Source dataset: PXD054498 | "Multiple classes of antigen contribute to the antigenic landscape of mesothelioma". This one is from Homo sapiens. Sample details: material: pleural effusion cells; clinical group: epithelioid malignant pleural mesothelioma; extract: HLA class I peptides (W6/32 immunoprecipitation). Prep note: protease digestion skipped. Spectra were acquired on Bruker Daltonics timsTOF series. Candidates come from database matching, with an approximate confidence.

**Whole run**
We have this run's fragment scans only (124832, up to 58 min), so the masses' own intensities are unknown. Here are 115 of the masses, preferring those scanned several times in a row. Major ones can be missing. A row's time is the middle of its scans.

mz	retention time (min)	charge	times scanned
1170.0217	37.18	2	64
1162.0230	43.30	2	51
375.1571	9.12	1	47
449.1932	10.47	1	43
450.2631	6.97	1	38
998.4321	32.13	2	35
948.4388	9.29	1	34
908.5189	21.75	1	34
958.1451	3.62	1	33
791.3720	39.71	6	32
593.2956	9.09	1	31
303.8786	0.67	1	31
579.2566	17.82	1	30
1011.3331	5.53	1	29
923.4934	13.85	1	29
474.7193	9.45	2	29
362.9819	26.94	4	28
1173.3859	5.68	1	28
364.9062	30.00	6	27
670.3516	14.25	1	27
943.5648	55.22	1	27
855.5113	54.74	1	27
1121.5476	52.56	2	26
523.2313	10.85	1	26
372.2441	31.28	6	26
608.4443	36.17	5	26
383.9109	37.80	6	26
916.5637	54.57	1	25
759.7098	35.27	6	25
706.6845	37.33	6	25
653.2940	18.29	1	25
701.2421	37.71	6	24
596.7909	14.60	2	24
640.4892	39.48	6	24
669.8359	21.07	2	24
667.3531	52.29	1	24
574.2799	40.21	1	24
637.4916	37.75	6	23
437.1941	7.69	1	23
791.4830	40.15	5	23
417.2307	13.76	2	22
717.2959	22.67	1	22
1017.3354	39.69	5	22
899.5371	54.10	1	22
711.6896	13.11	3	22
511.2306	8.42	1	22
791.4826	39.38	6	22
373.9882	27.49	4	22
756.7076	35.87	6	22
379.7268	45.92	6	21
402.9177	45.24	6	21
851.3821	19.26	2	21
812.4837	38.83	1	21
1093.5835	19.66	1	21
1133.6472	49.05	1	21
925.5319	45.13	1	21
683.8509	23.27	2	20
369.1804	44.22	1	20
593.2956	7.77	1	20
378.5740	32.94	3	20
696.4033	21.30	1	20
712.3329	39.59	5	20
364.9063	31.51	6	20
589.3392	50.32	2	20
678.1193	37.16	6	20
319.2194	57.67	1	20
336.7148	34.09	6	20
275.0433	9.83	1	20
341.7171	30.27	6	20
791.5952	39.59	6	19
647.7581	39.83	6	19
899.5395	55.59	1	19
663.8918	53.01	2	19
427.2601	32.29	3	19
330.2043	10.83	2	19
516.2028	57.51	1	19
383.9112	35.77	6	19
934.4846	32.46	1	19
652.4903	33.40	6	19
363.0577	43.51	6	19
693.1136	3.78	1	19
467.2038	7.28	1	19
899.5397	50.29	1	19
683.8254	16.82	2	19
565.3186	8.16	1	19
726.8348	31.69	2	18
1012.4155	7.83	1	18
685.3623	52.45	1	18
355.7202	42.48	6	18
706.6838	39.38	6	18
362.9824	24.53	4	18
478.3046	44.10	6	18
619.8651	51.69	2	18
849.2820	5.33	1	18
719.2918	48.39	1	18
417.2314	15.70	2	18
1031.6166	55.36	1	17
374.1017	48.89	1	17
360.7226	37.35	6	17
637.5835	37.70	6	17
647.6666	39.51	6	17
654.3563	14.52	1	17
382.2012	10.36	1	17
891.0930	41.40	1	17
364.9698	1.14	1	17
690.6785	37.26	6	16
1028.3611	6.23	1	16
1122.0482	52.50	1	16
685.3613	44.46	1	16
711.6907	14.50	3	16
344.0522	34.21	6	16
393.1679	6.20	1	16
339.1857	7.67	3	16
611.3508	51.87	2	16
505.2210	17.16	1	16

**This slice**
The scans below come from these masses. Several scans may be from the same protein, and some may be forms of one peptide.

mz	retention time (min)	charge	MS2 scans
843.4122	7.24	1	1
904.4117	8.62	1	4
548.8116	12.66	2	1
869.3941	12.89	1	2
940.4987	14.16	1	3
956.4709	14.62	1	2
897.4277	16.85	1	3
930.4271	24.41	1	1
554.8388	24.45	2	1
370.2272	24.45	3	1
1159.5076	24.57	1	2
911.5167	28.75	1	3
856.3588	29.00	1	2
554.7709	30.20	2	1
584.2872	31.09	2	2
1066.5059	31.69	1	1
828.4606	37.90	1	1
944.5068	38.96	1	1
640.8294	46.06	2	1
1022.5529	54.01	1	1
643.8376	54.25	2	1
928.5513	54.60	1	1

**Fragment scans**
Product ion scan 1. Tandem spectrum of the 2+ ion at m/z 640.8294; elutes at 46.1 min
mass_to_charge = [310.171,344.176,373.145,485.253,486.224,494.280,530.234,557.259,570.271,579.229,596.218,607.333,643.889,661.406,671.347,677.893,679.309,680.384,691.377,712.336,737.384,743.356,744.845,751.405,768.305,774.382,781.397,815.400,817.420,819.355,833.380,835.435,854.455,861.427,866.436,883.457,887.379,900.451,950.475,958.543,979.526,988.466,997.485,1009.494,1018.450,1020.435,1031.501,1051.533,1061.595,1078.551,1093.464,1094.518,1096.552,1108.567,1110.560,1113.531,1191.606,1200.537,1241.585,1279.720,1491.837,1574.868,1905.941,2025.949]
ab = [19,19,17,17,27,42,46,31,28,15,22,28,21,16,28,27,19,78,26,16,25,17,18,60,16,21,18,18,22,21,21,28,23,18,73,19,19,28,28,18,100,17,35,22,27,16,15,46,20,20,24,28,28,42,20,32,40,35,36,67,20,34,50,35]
Annotation: y2 +KY (310.171) | y4 +LA (494.280) | y5 +W (680.384) | y6 +A (751.405) | y7 +D (866.436) | y8 +L (979.526) | y9 +E (1108.567) | b5 (530.234) | b8 +AWL (900.451) | y10-H2O (1191.606) | int TEL (344.176) | int DAW (373.145)
Plausible peptides:
1. ATELDAWLAKY (high)
Source protein: UPF0696 protein C11orf68 (C11orf68, Q9H3H3)

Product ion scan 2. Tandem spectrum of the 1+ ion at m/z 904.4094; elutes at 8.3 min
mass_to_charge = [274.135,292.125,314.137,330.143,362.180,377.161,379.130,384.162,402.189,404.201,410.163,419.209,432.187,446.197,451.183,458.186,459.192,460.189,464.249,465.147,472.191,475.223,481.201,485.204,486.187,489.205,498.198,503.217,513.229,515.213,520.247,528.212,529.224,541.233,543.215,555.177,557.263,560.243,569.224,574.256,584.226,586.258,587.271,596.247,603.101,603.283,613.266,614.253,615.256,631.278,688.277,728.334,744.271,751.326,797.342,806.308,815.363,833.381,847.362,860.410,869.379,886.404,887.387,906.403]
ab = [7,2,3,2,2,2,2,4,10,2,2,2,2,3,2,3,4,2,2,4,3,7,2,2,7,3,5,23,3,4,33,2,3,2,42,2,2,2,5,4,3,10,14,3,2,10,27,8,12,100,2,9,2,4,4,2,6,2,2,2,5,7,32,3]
Annotation: y3 +PSA (274.135) | y4 +Q (402.189) | y7 +GGA (587.271) | y9 +PY (847.362) | b5 (432.187) | b6 +A (503.217) | b7 +Q (631.278) | b8 +P (728.334) | b9 +S (815.363) | y6-NH3 (513.229) | b6-H2O (485.204) | b7-H2O (613.266) | b7-NH3 (614.253) | b9-H2O (797.342) | a6 (475.223) | a7 (603.283) | p-H2O (886.404) | p-NH3 (887.387) | int GGAQ (314.137) | int PYGGA (446.197) | int PYGGAQ (574.256)
Plausible peptides:
1. GPYGGAQPSA (high)
Source protein: RNA-binding protein 14 (RBM14, Q96PK6)

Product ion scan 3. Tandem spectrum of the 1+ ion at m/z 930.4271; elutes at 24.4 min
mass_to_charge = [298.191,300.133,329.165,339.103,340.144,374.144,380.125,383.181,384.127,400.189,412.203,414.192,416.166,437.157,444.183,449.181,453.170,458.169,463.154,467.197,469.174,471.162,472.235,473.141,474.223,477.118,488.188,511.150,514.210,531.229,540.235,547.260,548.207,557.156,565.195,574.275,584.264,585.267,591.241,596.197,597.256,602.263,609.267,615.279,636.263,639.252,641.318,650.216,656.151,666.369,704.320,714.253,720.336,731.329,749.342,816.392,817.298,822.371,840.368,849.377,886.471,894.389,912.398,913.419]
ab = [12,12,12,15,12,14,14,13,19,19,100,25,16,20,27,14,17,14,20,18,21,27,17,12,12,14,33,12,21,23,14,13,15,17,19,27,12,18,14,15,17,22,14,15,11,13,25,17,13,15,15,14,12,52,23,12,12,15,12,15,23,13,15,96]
Annotation: y3 +AFY (400.189) | y6 +GTG (615.279) | b5 (474.223) | b6 +G (531.229) | b7 +A (602.263) | b8 +F (749.342) | y5-H2O (540.235) | y6-H2O (597.256) | b7-H2O (584.264) | b8-H2O (731.329) | a7 (574.275) | p-H2O (912.398) | p-NH3 (913.419)
Plausible peptides:
1. LSDGTGAFY (fairly high)
Source protein: Myomegalin (PDE4DIP, Q5VU43)

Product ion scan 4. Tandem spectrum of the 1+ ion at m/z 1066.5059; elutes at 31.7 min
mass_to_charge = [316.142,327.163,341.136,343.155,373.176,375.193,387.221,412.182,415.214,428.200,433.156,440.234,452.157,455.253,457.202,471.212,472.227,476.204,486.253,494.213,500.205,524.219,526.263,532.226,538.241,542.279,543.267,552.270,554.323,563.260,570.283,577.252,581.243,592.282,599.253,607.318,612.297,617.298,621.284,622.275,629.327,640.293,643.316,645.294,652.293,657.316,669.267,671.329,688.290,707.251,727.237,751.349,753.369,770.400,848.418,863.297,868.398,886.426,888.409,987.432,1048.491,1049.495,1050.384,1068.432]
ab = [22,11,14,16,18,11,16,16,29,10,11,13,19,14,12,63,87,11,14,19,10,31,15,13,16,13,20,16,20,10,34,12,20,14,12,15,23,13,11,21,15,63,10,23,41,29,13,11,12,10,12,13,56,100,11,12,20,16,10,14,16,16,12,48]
Annotation: y4 (524.219) | y5 +G (581.243) | y6 +A (652.293) | y7 +V (751.349) | b3 +SID (316.142) | b4 +V (415.214) | b5 +A (486.253) | b6 +G (543.267) | b7 +N (657.316) | b8 +L (770.400) | y5-H2O (563.260) | b7-NH3 (640.293) | b8-NH3 (753.369) | b9-NH3 (868.398) | a4 (387.221) | p-H2O (1048.491) | p-NH3 (1049.495) | int NLD (343.155)
Plausible peptides:
1. SIDVAGNLDY (high)
Source protein: Myosin light chain 5 (MYL5, Q02045)

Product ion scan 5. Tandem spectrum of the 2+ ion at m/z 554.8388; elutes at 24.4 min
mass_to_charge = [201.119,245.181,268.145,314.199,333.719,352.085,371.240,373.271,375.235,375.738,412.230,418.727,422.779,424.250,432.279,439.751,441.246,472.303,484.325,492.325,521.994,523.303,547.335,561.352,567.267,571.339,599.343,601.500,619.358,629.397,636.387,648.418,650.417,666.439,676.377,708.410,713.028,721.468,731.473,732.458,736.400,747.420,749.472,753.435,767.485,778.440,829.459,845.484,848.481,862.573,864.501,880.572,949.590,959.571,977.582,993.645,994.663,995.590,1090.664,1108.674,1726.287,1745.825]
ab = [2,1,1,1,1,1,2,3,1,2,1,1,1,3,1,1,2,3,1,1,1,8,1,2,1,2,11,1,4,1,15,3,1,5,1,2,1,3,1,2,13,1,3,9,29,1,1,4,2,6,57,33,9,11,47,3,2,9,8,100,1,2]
Annotation: y2 +LL (245.181) | y3 +K (373.271) | y5 +RH (666.439) | y5++ (333.719) | y6 +T (767.485) | y7 +L (880.572) | y8 +L (993.645) | b5 (599.343) | b6 +H (736.400) | b7 +K (864.501) | b8 +L (977.582) | y4-H2O (492.325) | y6-H2O (749.472) | y6-H2O++ (375.235) | y6-NH3++ (375.738) | y7-H2O (862.573) | y7-NH3++ (432.279) | b7-NH3++ (424.250) | b8-H2O (959.571) | a2 (201.119) | a3 (314.199) | a6 (708.410) | a8 (949.590) | p (1108.674) | int LTR (371.240) | int LLTR (484.325) | int TRHK (523.303) | y8 13C (994.663)
Plausible peptides:
1. DLLTRHKLL (high)
Source protein: Calcium-binding protein 39 (CAB39, Q9Y376)

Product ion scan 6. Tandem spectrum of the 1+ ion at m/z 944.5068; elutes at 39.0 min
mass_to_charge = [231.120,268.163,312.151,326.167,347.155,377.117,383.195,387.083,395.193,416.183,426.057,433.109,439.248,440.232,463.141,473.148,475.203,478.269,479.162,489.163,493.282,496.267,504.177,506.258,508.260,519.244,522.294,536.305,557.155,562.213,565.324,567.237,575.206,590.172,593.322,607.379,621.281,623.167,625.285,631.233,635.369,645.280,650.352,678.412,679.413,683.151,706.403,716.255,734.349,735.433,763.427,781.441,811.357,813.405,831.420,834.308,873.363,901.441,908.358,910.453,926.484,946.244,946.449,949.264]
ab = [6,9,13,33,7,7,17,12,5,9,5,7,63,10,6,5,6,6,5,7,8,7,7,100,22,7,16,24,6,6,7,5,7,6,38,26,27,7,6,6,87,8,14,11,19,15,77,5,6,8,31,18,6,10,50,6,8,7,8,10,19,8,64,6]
Annotation: y5 (506.258) | y6 +D (621.281) | y7 +L (734.349) | y8 +P (831.420) | b4 (439.248) | b5 +P (536.305) | b6 +V (635.369) | b7 +A (706.403) | b8 +G (763.427) | y8-H2O (813.405) | a6 (607.379) | a7 (678.412) | a8 (735.433) | p-H2O (926.484) | int PVA (268.163) | int DPV (312.151) | int PLD (326.167) | int PLDPV (522.294) | int PLDPVA (593.322)
Plausible peptides:
1. IPLDPVAGY (high)
Source protein: Alpha-2-HS-glycoprotein (AHSG, P12763, Bos taurus), a common contaminant

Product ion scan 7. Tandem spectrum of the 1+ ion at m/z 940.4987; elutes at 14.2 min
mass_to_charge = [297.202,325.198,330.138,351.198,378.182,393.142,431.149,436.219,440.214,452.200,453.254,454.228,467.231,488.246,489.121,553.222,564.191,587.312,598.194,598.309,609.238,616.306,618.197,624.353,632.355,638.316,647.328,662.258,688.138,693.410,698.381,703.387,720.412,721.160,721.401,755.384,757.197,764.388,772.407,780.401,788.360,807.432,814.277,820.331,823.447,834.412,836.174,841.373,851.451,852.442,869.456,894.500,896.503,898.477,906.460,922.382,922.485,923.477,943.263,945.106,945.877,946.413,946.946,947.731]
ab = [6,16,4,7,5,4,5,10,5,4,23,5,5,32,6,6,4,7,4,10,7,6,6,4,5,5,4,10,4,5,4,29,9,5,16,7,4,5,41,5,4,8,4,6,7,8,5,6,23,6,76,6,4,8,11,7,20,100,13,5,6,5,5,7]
Annotation: y5 (488.246) | y6 +Q (616.306) | y7 +R (772.407) | y8 +P (869.456) | b3 +APR (325.198) | b4 +Q (453.254) | b7 +PGL (720.412) | b8 +M (851.451) | y7-NH3 (755.384) | y8-NH3 (852.442) | b4-NH3 (436.219) | b7-NH3 (703.387) | b8-NH3 (834.412) | a3 (297.202) | a8 (823.447) | p-H2O (922.485) | p-NH3 (923.477)
Plausible peptides:
1. APRQPGLMA (high)
Source protein: Coiled-coil-helix-coiled-coil-helix domain-containing protein 2 (CHCHD2, Q9Y6H1) (or a close relative)

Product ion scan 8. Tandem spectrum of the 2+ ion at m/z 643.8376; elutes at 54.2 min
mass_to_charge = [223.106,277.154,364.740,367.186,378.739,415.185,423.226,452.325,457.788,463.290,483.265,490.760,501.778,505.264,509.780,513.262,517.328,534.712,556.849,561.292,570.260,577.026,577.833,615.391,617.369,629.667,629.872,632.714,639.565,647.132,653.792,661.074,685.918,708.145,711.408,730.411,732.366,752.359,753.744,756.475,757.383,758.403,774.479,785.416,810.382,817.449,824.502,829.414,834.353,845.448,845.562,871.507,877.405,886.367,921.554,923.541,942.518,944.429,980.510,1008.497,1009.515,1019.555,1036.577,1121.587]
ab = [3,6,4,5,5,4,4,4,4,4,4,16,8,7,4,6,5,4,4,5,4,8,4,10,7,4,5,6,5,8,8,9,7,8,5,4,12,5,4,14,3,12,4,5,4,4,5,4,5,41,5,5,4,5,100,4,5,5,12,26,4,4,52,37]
Annotation: y5 (711.408) | y6 +L (824.502) | y7 +P (921.554) | y8 +D (1036.577) | b6 (732.366) | b7 +I (845.448) | b7++ (423.226) | b8 +Y (1008.497) | b9 +L (1121.587) | b9++ (561.292) | y8-NH3 (1019.555) | y8-H2O++ (509.780) | a2 (223.106) | a7 (817.449) | a8 (980.510) | int IY (277.154) | int PLRIYL (756.475) | b8 13C (1009.515)
Plausible peptides:
1. SYDPLRIYLF (high)
Source protein: Tubulin monoglutamylase TTLL4 (TTLL4, Q14679)

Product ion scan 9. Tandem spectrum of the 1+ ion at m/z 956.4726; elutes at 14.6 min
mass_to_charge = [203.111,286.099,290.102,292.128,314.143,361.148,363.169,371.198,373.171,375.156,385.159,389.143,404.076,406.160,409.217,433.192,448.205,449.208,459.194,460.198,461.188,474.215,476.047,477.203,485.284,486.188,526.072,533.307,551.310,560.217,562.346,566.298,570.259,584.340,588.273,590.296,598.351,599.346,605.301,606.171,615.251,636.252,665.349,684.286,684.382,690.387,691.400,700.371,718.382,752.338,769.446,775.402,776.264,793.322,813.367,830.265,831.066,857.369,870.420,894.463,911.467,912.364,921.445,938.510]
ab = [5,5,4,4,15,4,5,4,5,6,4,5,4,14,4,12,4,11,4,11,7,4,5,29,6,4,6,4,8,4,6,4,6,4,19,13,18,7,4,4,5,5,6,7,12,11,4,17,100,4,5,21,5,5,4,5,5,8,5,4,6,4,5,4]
Annotation: y5 (551.310) | y6 +N (665.349) | b3 +GAY (292.128) | b4 +N (406.160) | b5 +A (477.203) | b6 +K (605.301) | b7 +I (718.382) | b8 +G (775.402) | b4-NH3 (389.143) | b5-H2O (459.194) | b6-NH3 (588.273) | b7-H2O (700.371) | a5 (449.208) | a7 (690.387) | a7 13C (691.400)
Plausible peptides:
1. GAYNAKIGY (high)
Source protein: Actin-related protein 6 (ACTR6, Q9GZN1)

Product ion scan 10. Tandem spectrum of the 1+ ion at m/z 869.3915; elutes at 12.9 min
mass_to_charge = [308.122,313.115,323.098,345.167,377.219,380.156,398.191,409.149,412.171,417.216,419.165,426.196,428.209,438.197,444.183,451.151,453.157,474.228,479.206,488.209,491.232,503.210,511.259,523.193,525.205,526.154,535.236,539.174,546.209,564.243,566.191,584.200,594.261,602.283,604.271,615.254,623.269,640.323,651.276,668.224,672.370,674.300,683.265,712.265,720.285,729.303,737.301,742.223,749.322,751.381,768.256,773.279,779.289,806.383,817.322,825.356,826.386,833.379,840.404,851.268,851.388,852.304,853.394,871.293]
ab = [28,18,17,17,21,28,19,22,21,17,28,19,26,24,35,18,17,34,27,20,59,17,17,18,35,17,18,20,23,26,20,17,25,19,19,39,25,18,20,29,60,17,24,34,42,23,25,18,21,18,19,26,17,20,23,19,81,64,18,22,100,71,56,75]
Annotation: y5 (491.232) | b3 +SYG (308.122) | b6 +AQG (564.243) | b7 +S (651.276) | y4-H2O (345.167) | y5-NH3 (474.228) | y7-NH3 (602.283) | b6-H2O (546.209) | b8-H2O (720.285) | a7 (623.269) | p-H2O (851.388)
Plausible peptides:
1. SYGAQGSSL (high)
Source protein: RNA-binding protein 14 (RBM14, Q96PK6)

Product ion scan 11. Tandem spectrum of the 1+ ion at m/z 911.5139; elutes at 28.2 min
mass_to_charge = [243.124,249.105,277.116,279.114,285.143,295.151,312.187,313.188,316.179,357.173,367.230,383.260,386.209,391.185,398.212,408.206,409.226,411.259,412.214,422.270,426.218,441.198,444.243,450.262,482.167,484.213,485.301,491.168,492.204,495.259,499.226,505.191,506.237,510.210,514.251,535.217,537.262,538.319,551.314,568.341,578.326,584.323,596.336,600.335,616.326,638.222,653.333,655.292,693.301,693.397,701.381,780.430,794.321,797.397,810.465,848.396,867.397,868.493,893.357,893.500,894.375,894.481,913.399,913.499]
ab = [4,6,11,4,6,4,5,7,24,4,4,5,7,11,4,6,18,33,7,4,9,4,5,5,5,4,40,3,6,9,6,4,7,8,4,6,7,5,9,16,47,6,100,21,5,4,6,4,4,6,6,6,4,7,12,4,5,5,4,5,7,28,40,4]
Annotation: y3 +PSI (316.179) | y4 +Q (444.243) | y6 +VG (600.335) | y8 +PI (810.465) | b3 +TPI (312.187) | b4 +V (411.259) | b6 +GQ (596.336) | b7 +P (693.397) | b8 +S (780.430) | b5-H2O (450.262) | b6-H2O (578.326) | a4 (383.260) | a6 (568.341) | p-H2O (893.500) | p-NH3 (894.481) | int PIVG (367.230)
Plausible peptides:
1. TPIVGQPSI (high)
Source protein: Alpha-2-HS-glycoprotein (AHSG, P12763, Bos taurus), a common contaminant

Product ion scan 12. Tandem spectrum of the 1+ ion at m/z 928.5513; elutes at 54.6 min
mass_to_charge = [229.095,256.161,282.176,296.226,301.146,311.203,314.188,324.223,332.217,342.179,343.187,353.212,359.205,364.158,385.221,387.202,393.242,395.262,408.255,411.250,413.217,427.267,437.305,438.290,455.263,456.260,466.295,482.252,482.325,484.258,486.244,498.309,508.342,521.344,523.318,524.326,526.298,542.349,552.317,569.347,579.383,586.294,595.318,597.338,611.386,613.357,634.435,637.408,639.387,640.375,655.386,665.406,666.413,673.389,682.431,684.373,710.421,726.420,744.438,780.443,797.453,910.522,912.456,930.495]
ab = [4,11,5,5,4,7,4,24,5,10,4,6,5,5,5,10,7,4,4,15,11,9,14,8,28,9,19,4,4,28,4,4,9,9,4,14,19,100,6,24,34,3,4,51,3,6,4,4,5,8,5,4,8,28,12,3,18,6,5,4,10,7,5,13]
Annotation: y3 +ISL (332.217) | y5 +PL (542.349) | y6 +M (673.389) | y7 +A (744.438) | b3 +IAA (256.161) | b4 +M (387.202) | b5 +P (484.258) | b6 +L (597.338) | b7 +I (710.421) | b8 +S (797.453) | y6-H2O (655.386) | y7-H2O (726.420) | a4 (359.205) | a5 (456.260) | a6 (569.347) | a7 (682.431) | p-H2O (910.522) | int MP (229.095) | int PLI (324.223) | int MPL (342.179) | int PLIS (411.250) | int AMPL (413.217) | int MPLI (455.263) | int MPL 13C (343.187)
Plausible peptides:
1. IAAMPLISL (fairly high)
2. LAAPMILSL (very low)
The fragments do not clearly separate these candidates.
Source protein: ATP-binding cassette sub-family D member 3 (ABCD3, P28288)

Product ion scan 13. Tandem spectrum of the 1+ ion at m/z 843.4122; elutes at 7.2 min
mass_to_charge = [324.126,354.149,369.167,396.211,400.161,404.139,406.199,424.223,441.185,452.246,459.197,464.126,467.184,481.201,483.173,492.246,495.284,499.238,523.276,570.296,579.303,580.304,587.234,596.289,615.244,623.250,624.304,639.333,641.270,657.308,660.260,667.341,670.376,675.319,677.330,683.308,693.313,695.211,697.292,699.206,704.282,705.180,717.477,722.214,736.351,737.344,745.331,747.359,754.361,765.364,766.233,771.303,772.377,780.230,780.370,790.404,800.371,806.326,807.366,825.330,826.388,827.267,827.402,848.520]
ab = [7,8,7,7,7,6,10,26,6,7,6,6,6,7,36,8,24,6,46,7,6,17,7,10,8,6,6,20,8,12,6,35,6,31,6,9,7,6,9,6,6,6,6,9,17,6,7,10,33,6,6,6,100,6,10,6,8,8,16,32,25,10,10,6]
Annotation: y8 (675.319) | y9 +P (772.377) | b5 (424.223) | b6 +V (523.276) | b7 +G (580.304) | b8 +S (667.341) | b9 +S (754.361) | y8-H2O (657.308) | b5-H2O (406.199) | b9-H2O (736.351) | a6 (495.284) | a8 (639.333) | p-NH3 (826.388) | int PPSAV (452.246) | b9-H2O 13C (737.344) | p-NH3 13C (827.402)
Plausible peptides:
1. APPSAVGSSA (fairly high)
Source protein: Coiled-coil-helix-coiled-coil-helix domain-containing protein 2 (CHCHD2, Q9Y6H1) (or a close relative)

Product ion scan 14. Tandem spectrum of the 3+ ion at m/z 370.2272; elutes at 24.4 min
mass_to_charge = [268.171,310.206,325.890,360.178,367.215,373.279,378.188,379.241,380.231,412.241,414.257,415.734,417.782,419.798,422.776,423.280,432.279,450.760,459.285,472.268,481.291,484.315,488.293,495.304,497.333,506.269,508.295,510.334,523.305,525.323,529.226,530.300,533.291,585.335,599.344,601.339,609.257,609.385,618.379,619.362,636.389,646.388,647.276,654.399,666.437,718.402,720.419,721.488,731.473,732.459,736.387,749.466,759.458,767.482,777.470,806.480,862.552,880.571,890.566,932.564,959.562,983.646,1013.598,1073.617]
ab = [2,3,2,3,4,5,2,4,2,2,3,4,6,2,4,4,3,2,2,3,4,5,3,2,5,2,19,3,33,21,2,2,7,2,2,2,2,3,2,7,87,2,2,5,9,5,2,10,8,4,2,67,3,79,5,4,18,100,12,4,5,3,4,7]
Same neutral mass as scan 5, in a different charge state and at about the same time. Recurring here: that scan's b5, b6, y3, y5, y6 and y7.
Annotation: y3 +KLL (373.279) | y4 +H (510.334) | y5 +R (666.437) | y6 +T (767.482) | y7 +L (880.571) | y8++ +L (497.333) | b5 (599.344) | b6 +H (736.387) | y6-H2O (749.466) | y7-H2O (862.552) | y7-NH3++ (432.279) | b6-H2O (718.402) | b8-H2O (959.562) | int HKL (379.241) | int LLTR (484.315) | int LTRH (508.295) | int TRHK (523.305)
Plausible peptides:
1. DLLTRHKLL (high)
Source protein: Calcium-binding protein 39 (CAB39, Q9Y376)

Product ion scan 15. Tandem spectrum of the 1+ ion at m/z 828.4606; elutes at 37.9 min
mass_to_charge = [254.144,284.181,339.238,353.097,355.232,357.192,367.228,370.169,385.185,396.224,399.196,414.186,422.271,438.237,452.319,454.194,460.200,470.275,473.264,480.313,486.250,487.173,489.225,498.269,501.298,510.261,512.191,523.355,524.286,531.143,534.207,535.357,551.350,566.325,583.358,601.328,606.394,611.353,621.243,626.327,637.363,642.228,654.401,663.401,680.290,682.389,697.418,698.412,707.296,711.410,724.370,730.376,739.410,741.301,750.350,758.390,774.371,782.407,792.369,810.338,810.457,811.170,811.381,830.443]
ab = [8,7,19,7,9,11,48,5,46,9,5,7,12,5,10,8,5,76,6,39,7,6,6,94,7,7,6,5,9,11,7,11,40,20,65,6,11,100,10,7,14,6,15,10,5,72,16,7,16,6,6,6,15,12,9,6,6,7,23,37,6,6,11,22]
Annotation: y6 (501.298) | y8 +PV (697.418) | b4 (385.185) | b5 +L (498.269) | b6 +I (611.353) | b7 +A (682.389) | b8 +G (739.410) | a4 (357.192) | a5 (470.275) | a6 (583.358) | a7 (654.401) | a8 (711.410) | int PVG (254.144) | int GLIA (355.232) | int PVGL (367.228) | int PVGLI (480.313) | int PVGLIA (551.350) | y8 13C (698.412)
Plausible peptides:
1. MPVGLIAGA (high)
Source protein: Transmembrane protein 14B (TMEM14B, Q9NUH8) (or a close relative)

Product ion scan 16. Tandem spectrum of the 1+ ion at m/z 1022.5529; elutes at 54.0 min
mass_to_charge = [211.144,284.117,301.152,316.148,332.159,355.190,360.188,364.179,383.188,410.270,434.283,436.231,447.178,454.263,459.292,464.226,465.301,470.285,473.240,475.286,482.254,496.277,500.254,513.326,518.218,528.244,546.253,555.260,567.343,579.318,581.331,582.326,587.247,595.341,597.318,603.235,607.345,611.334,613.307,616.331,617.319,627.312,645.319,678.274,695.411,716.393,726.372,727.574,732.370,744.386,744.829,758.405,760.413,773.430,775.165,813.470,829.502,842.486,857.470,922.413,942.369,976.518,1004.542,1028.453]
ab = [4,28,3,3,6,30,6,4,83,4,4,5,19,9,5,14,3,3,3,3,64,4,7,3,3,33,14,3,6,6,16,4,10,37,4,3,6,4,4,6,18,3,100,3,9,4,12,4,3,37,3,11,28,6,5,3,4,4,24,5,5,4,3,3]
Annotation: y7 (760.413) | b3 +VYP (360.188) | b5 +AD (546.253) | b6 +V (645.319) | b7 +V (744.386) | b8 +L (857.470) | y4-H2O (459.292) | b5-H2O (528.244) | b6-H2O (627.312) | b7-H2O (726.372) | a6 (617.319) | a7 (716.393) | p-H2O (1004.542) | int PAD (284.117) | int YPA (332.159) | int PADV (383.188) | int YPAD (447.178) | int PADVV (482.254) | int PADVVL (595.341)
Plausible peptides:
1. VYPADVVLF (high)
Source protein: Uridine-cytidine kinase 1 (UCK1, Q9HA47) (or a close relative)

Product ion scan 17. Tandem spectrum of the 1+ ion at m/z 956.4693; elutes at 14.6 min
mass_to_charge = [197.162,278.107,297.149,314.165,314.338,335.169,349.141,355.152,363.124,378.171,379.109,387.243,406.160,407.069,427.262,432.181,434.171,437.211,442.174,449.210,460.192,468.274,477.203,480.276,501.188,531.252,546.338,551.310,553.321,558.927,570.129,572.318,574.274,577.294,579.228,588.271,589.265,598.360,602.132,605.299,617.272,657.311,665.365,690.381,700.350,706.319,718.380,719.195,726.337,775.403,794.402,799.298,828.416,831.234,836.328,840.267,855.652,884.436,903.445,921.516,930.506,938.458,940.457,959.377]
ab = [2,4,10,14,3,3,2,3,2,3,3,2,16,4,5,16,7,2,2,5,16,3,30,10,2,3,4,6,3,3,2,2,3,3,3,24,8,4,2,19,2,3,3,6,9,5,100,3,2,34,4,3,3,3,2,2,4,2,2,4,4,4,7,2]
Same precursor as scan 9 and at about the same time. Shared peaks include that scan's b4, b5, b6, b7, b8, y5 and y6.
Annotation: y4 (480.276) | y5 +A (551.310) | y6 +N (665.365) | y7 +Y (828.416) | b4 (406.160) | b5 +A (477.203) | b6 +K (605.299) | b7 +I (718.380) | b8 +G (775.403) | b6-NH3 (588.271) | a4 (378.171) | a5 (449.210) | a6 (577.294) | a7 (690.381) | p-H2O (938.458) | int YN (278.107) | int AYN (349.141) | int NAKI (427.262) | b6-NH3 13C (589.265)
Plausible peptides:
1. GAYNAKIGY (high)
Source protein: Actin-related protein 6 (ACTR6, Q9GZN1)

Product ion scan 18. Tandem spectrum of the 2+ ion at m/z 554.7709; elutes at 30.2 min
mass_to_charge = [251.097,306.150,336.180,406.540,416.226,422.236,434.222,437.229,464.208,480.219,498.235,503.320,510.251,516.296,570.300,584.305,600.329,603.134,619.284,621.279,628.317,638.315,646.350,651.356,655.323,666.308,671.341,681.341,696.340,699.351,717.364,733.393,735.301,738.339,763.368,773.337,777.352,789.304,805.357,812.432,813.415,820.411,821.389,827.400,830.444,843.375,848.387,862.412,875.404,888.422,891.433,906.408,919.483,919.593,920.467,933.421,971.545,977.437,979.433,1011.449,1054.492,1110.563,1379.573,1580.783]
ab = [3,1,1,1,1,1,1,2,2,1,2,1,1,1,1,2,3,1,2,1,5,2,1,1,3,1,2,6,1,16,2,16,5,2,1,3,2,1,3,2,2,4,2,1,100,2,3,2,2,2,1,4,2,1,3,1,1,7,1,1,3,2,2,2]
Annotation: y6 (733.393) | y7 +P (830.444) | b5 (619.284) | b6 +W (805.357) | b7 +T (906.408) | b8 +A (977.437) | y7-H2O (812.432) | y7-NH3 (813.415) | b8-H2O++ (480.219) | a2 (251.097) | a6 (777.352) | int PSRWT (628.317) | int PSRWTA (699.351)
Plausible peptides:
1. DYPSRWTAI (high)
Source protein: Importin-7 (IPO7, O95373)

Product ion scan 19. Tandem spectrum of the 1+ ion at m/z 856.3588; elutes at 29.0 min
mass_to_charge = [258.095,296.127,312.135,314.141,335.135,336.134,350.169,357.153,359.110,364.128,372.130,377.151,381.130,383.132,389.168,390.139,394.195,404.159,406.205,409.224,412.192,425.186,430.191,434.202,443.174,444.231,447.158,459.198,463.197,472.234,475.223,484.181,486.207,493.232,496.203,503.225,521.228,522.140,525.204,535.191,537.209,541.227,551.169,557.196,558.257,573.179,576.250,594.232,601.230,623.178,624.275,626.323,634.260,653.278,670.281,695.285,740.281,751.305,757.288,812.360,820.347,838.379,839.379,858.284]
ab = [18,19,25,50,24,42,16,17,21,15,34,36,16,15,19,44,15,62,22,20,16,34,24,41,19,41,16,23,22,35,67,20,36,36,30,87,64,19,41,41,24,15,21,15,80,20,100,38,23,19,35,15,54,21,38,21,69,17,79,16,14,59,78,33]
Annotation: y2 +MW (336.134) | y5 +GGS (537.209) | y6 +G (594.232) | y7 +Y (757.288) | b5 (434.202) | b6 +S (521.228) | b6-H2O (503.225) | b7-H2O (634.260) | a5 (406.205) | a6 (493.232) | int YGGG (335.135)
Plausible peptides:
1. VYGGGSMW (high)
Source protein: ATP-dependent RNA helicase DDX42 (DDX42, Q86XP3)

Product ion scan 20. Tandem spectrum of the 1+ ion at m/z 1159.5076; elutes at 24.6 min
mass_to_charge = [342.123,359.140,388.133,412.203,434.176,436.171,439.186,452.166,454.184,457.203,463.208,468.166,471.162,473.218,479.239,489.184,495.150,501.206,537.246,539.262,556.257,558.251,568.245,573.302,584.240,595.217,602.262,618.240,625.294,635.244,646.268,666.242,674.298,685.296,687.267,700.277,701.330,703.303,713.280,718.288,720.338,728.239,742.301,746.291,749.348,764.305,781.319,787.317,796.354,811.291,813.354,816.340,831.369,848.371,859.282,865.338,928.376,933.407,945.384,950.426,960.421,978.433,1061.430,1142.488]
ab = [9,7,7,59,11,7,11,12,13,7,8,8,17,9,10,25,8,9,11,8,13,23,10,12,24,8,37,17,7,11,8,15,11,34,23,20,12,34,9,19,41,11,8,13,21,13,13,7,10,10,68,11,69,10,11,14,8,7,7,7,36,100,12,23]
Annotation: y3 +QFY (457.203) | y4 +T (558.251) | y6 +EE (816.340) | y7 +E (945.384) | b4 (473.218) | b5 +E (602.262) | b6 +T (703.303) | b7 +Q (831.369) | b8 +F (978.433) | b5-H2O (584.240) | b6-H2O (685.296) | b7-H2O (813.354) | b8-H2O (960.421) | a8 (950.426) | p-NH3 (1142.488) | int EEE (388.133) | int TEEE (489.184)
Plausible peptides:
1. LTEEETQFY (high)
Source protein: Serine/threonine-protein kinase 38 (STK38, Q15208) (or a close relative)

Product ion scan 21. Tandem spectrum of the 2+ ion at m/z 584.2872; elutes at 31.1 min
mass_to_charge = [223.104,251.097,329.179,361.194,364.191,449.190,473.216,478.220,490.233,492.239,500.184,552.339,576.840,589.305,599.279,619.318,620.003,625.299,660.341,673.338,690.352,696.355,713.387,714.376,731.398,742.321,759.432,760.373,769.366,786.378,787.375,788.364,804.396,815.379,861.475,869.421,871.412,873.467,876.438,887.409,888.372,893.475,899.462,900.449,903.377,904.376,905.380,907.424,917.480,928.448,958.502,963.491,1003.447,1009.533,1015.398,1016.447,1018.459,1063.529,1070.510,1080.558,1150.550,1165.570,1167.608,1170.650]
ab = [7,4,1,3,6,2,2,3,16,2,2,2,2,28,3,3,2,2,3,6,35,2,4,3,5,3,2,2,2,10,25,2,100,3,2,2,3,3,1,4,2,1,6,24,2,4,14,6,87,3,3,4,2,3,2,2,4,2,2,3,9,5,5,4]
Annotation: y2 +RW (361.194) | y3 +E (490.233) | y4 +V (589.305) | y5 +T (690.352) | y6 +N (804.396) | y7 +L (917.480) | y8 +Y (1080.558) | b2 +SY (251.097) | b3 +L (364.191) | b4 +N (478.220) | b8 (963.491) | y3-NH3 (473.216) | y5-NH3 (673.338) | y6-H2O (786.378) | y6-NH3 (787.375) | y7-H2O (899.462) | y7-NH3 (900.449) | y8-NH3 (1063.529) | b6-H2O (660.341) | a2 (223.104) | int LNT (329.179) | int YLNT (492.239)
Plausible peptides:
1. SYLNTVERW (high)
Source protein: Kelch-like protein 5 (KLHL5, Q96PQ7) (or a close relative)

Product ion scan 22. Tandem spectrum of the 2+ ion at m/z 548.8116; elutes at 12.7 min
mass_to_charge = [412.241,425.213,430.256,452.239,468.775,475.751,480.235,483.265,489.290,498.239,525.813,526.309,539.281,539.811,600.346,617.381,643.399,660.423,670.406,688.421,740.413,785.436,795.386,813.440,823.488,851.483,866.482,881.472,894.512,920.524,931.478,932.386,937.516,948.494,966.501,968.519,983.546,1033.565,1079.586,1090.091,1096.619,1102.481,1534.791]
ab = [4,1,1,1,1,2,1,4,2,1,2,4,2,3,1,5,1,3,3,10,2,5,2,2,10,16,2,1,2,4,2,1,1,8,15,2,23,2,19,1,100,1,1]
Annotation: y4 (480.235) | y8 (968.519) | b4 (489.290) | b5 +K (617.381) | b6 +A (688.421) | b7 +Y (851.483) | b8++ +N (483.265) | y7-NH3 (795.386) | b5-NH3 (600.346) | b6-H2O (670.406) | b8-NH3 (948.494) | a6 (660.423) | a7 (823.488) | p-H2O++ (539.811) | p (1096.619)
Plausible peptides:
1. KRFGKAYNL (high)
Source protein: ATP-dependent RNA helicase DDX42 (DDX42, Q86XP3)

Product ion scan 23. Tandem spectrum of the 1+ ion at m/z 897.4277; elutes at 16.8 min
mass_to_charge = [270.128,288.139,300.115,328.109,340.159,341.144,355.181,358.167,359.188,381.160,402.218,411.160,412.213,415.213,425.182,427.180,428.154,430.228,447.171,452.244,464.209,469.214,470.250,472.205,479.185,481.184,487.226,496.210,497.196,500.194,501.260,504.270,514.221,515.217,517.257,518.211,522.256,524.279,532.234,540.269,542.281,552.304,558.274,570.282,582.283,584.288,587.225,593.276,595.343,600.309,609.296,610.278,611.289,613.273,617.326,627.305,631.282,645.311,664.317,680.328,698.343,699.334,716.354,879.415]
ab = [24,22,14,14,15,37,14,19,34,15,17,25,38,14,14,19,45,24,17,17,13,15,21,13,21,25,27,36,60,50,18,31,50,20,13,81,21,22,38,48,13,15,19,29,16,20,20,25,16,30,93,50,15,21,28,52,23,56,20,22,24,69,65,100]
Annotation: y5 (540.269) | y6 +A (611.289) | b4 (358.167) | b6 +SS (532.234) | b7 +L (645.311) | b8 +A (716.354) | y5-H2O (522.256) | y6-H2O (593.276) | y7-H2O (664.317) | b4-H2O (340.159) | b4-NH3 (341.144) | b5-H2O (427.180) | b6-H2O (514.221) | b6-NH3 (515.217) | b7-H2O (627.305) | b8-H2O (698.343) | b8-NH3 (699.334) | a7 (617.326) | p-H2O (879.415) | int ASSL (359.188)
Plausible peptides:
1. QSAASSLAY (high)
Source protein: RNA-binding protein 14 (RBM14, Q96PK6)

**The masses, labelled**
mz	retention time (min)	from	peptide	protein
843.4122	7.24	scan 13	APPSAVGSSA	CHCHD2 (or a close relative)
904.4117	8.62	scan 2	GPYGGAQPSA	RBM14
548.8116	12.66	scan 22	KRFGKAYNL	DDX42
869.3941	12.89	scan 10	SYGAQGSSL	RBM14
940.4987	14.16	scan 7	APRQPGLMA	CHCHD2 (or a close relative)
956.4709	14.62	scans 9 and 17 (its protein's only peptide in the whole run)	GAYNAKIGY	ACTR6 (rests on one peptide)
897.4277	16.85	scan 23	QSAASSLAY	RBM14
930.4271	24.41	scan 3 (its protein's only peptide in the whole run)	LSDGTGAFY	PDE4DIP (rests on one peptide)
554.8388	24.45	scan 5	DLLTRHKLL	CAB39
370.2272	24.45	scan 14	DLLTRHKLL	CAB39
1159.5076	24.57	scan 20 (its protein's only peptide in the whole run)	LTEEETQFY	STK38 (or a close relative) (rests on one peptide)
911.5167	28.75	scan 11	TPIVGQPSI	AHSG of Bos taurus, a contaminant
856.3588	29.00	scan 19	VYGGGSMW	DDX42
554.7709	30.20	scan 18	DYPSRWTAI	IPO7
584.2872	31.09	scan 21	SYLNTVERW	KLHL5 (or a close relative)
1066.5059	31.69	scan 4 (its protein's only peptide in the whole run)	SIDVAGNLDY	MYL5 (rests on one peptide)
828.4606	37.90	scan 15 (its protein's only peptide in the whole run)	MPVGLIAGA	TMEM14B (or a close relative) (rests on one peptide)
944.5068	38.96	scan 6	IPLDPVAGY	AHSG of Bos taurus, a contaminant
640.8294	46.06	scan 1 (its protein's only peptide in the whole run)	ATELDAWLAKY	C11orf68 (rests on one peptide)
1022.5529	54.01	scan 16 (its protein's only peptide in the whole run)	VYPADVVLF	UCK1 (or a close relative) (rests on one peptide)
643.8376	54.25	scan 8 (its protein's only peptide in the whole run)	SYDPLRIYLF	TTLL4 (rests on one peptide)
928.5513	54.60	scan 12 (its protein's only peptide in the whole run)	IAAMPLISL	ABCD3 (rests on one peptide)

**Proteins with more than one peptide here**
- Scans 2, 10 and 23: 3 peptides of RNA-binding protein 14 (RBM14, Q96PK6). These scans cover residues 303-312, 330-338 and 387-395 of its 669 residues.
- Scans 6 and 11: 2 peptides of Alpha-2-HS-glycoprotein (AHSG, P12763, Bos taurus), a common contaminant. These scans cover residues 19-27 and 334-342 of its 359 residues.
- Scans 7 and 13: 2 peptides of Coiled-coil-helix-coiled-coil-helix domain-containing protein 2 (CHCHD2, Q9Y6H1). These scans cover residues 38-47 and 49-57 of its 151 residues. Each could also come from a close relative.
- Scans 19 and 22: 2 peptides of ATP-dependent RNA helicase DDX42 (DDX42, Q86XP3). These scans cover residues 347-355 and 360-367 of its 938 residues.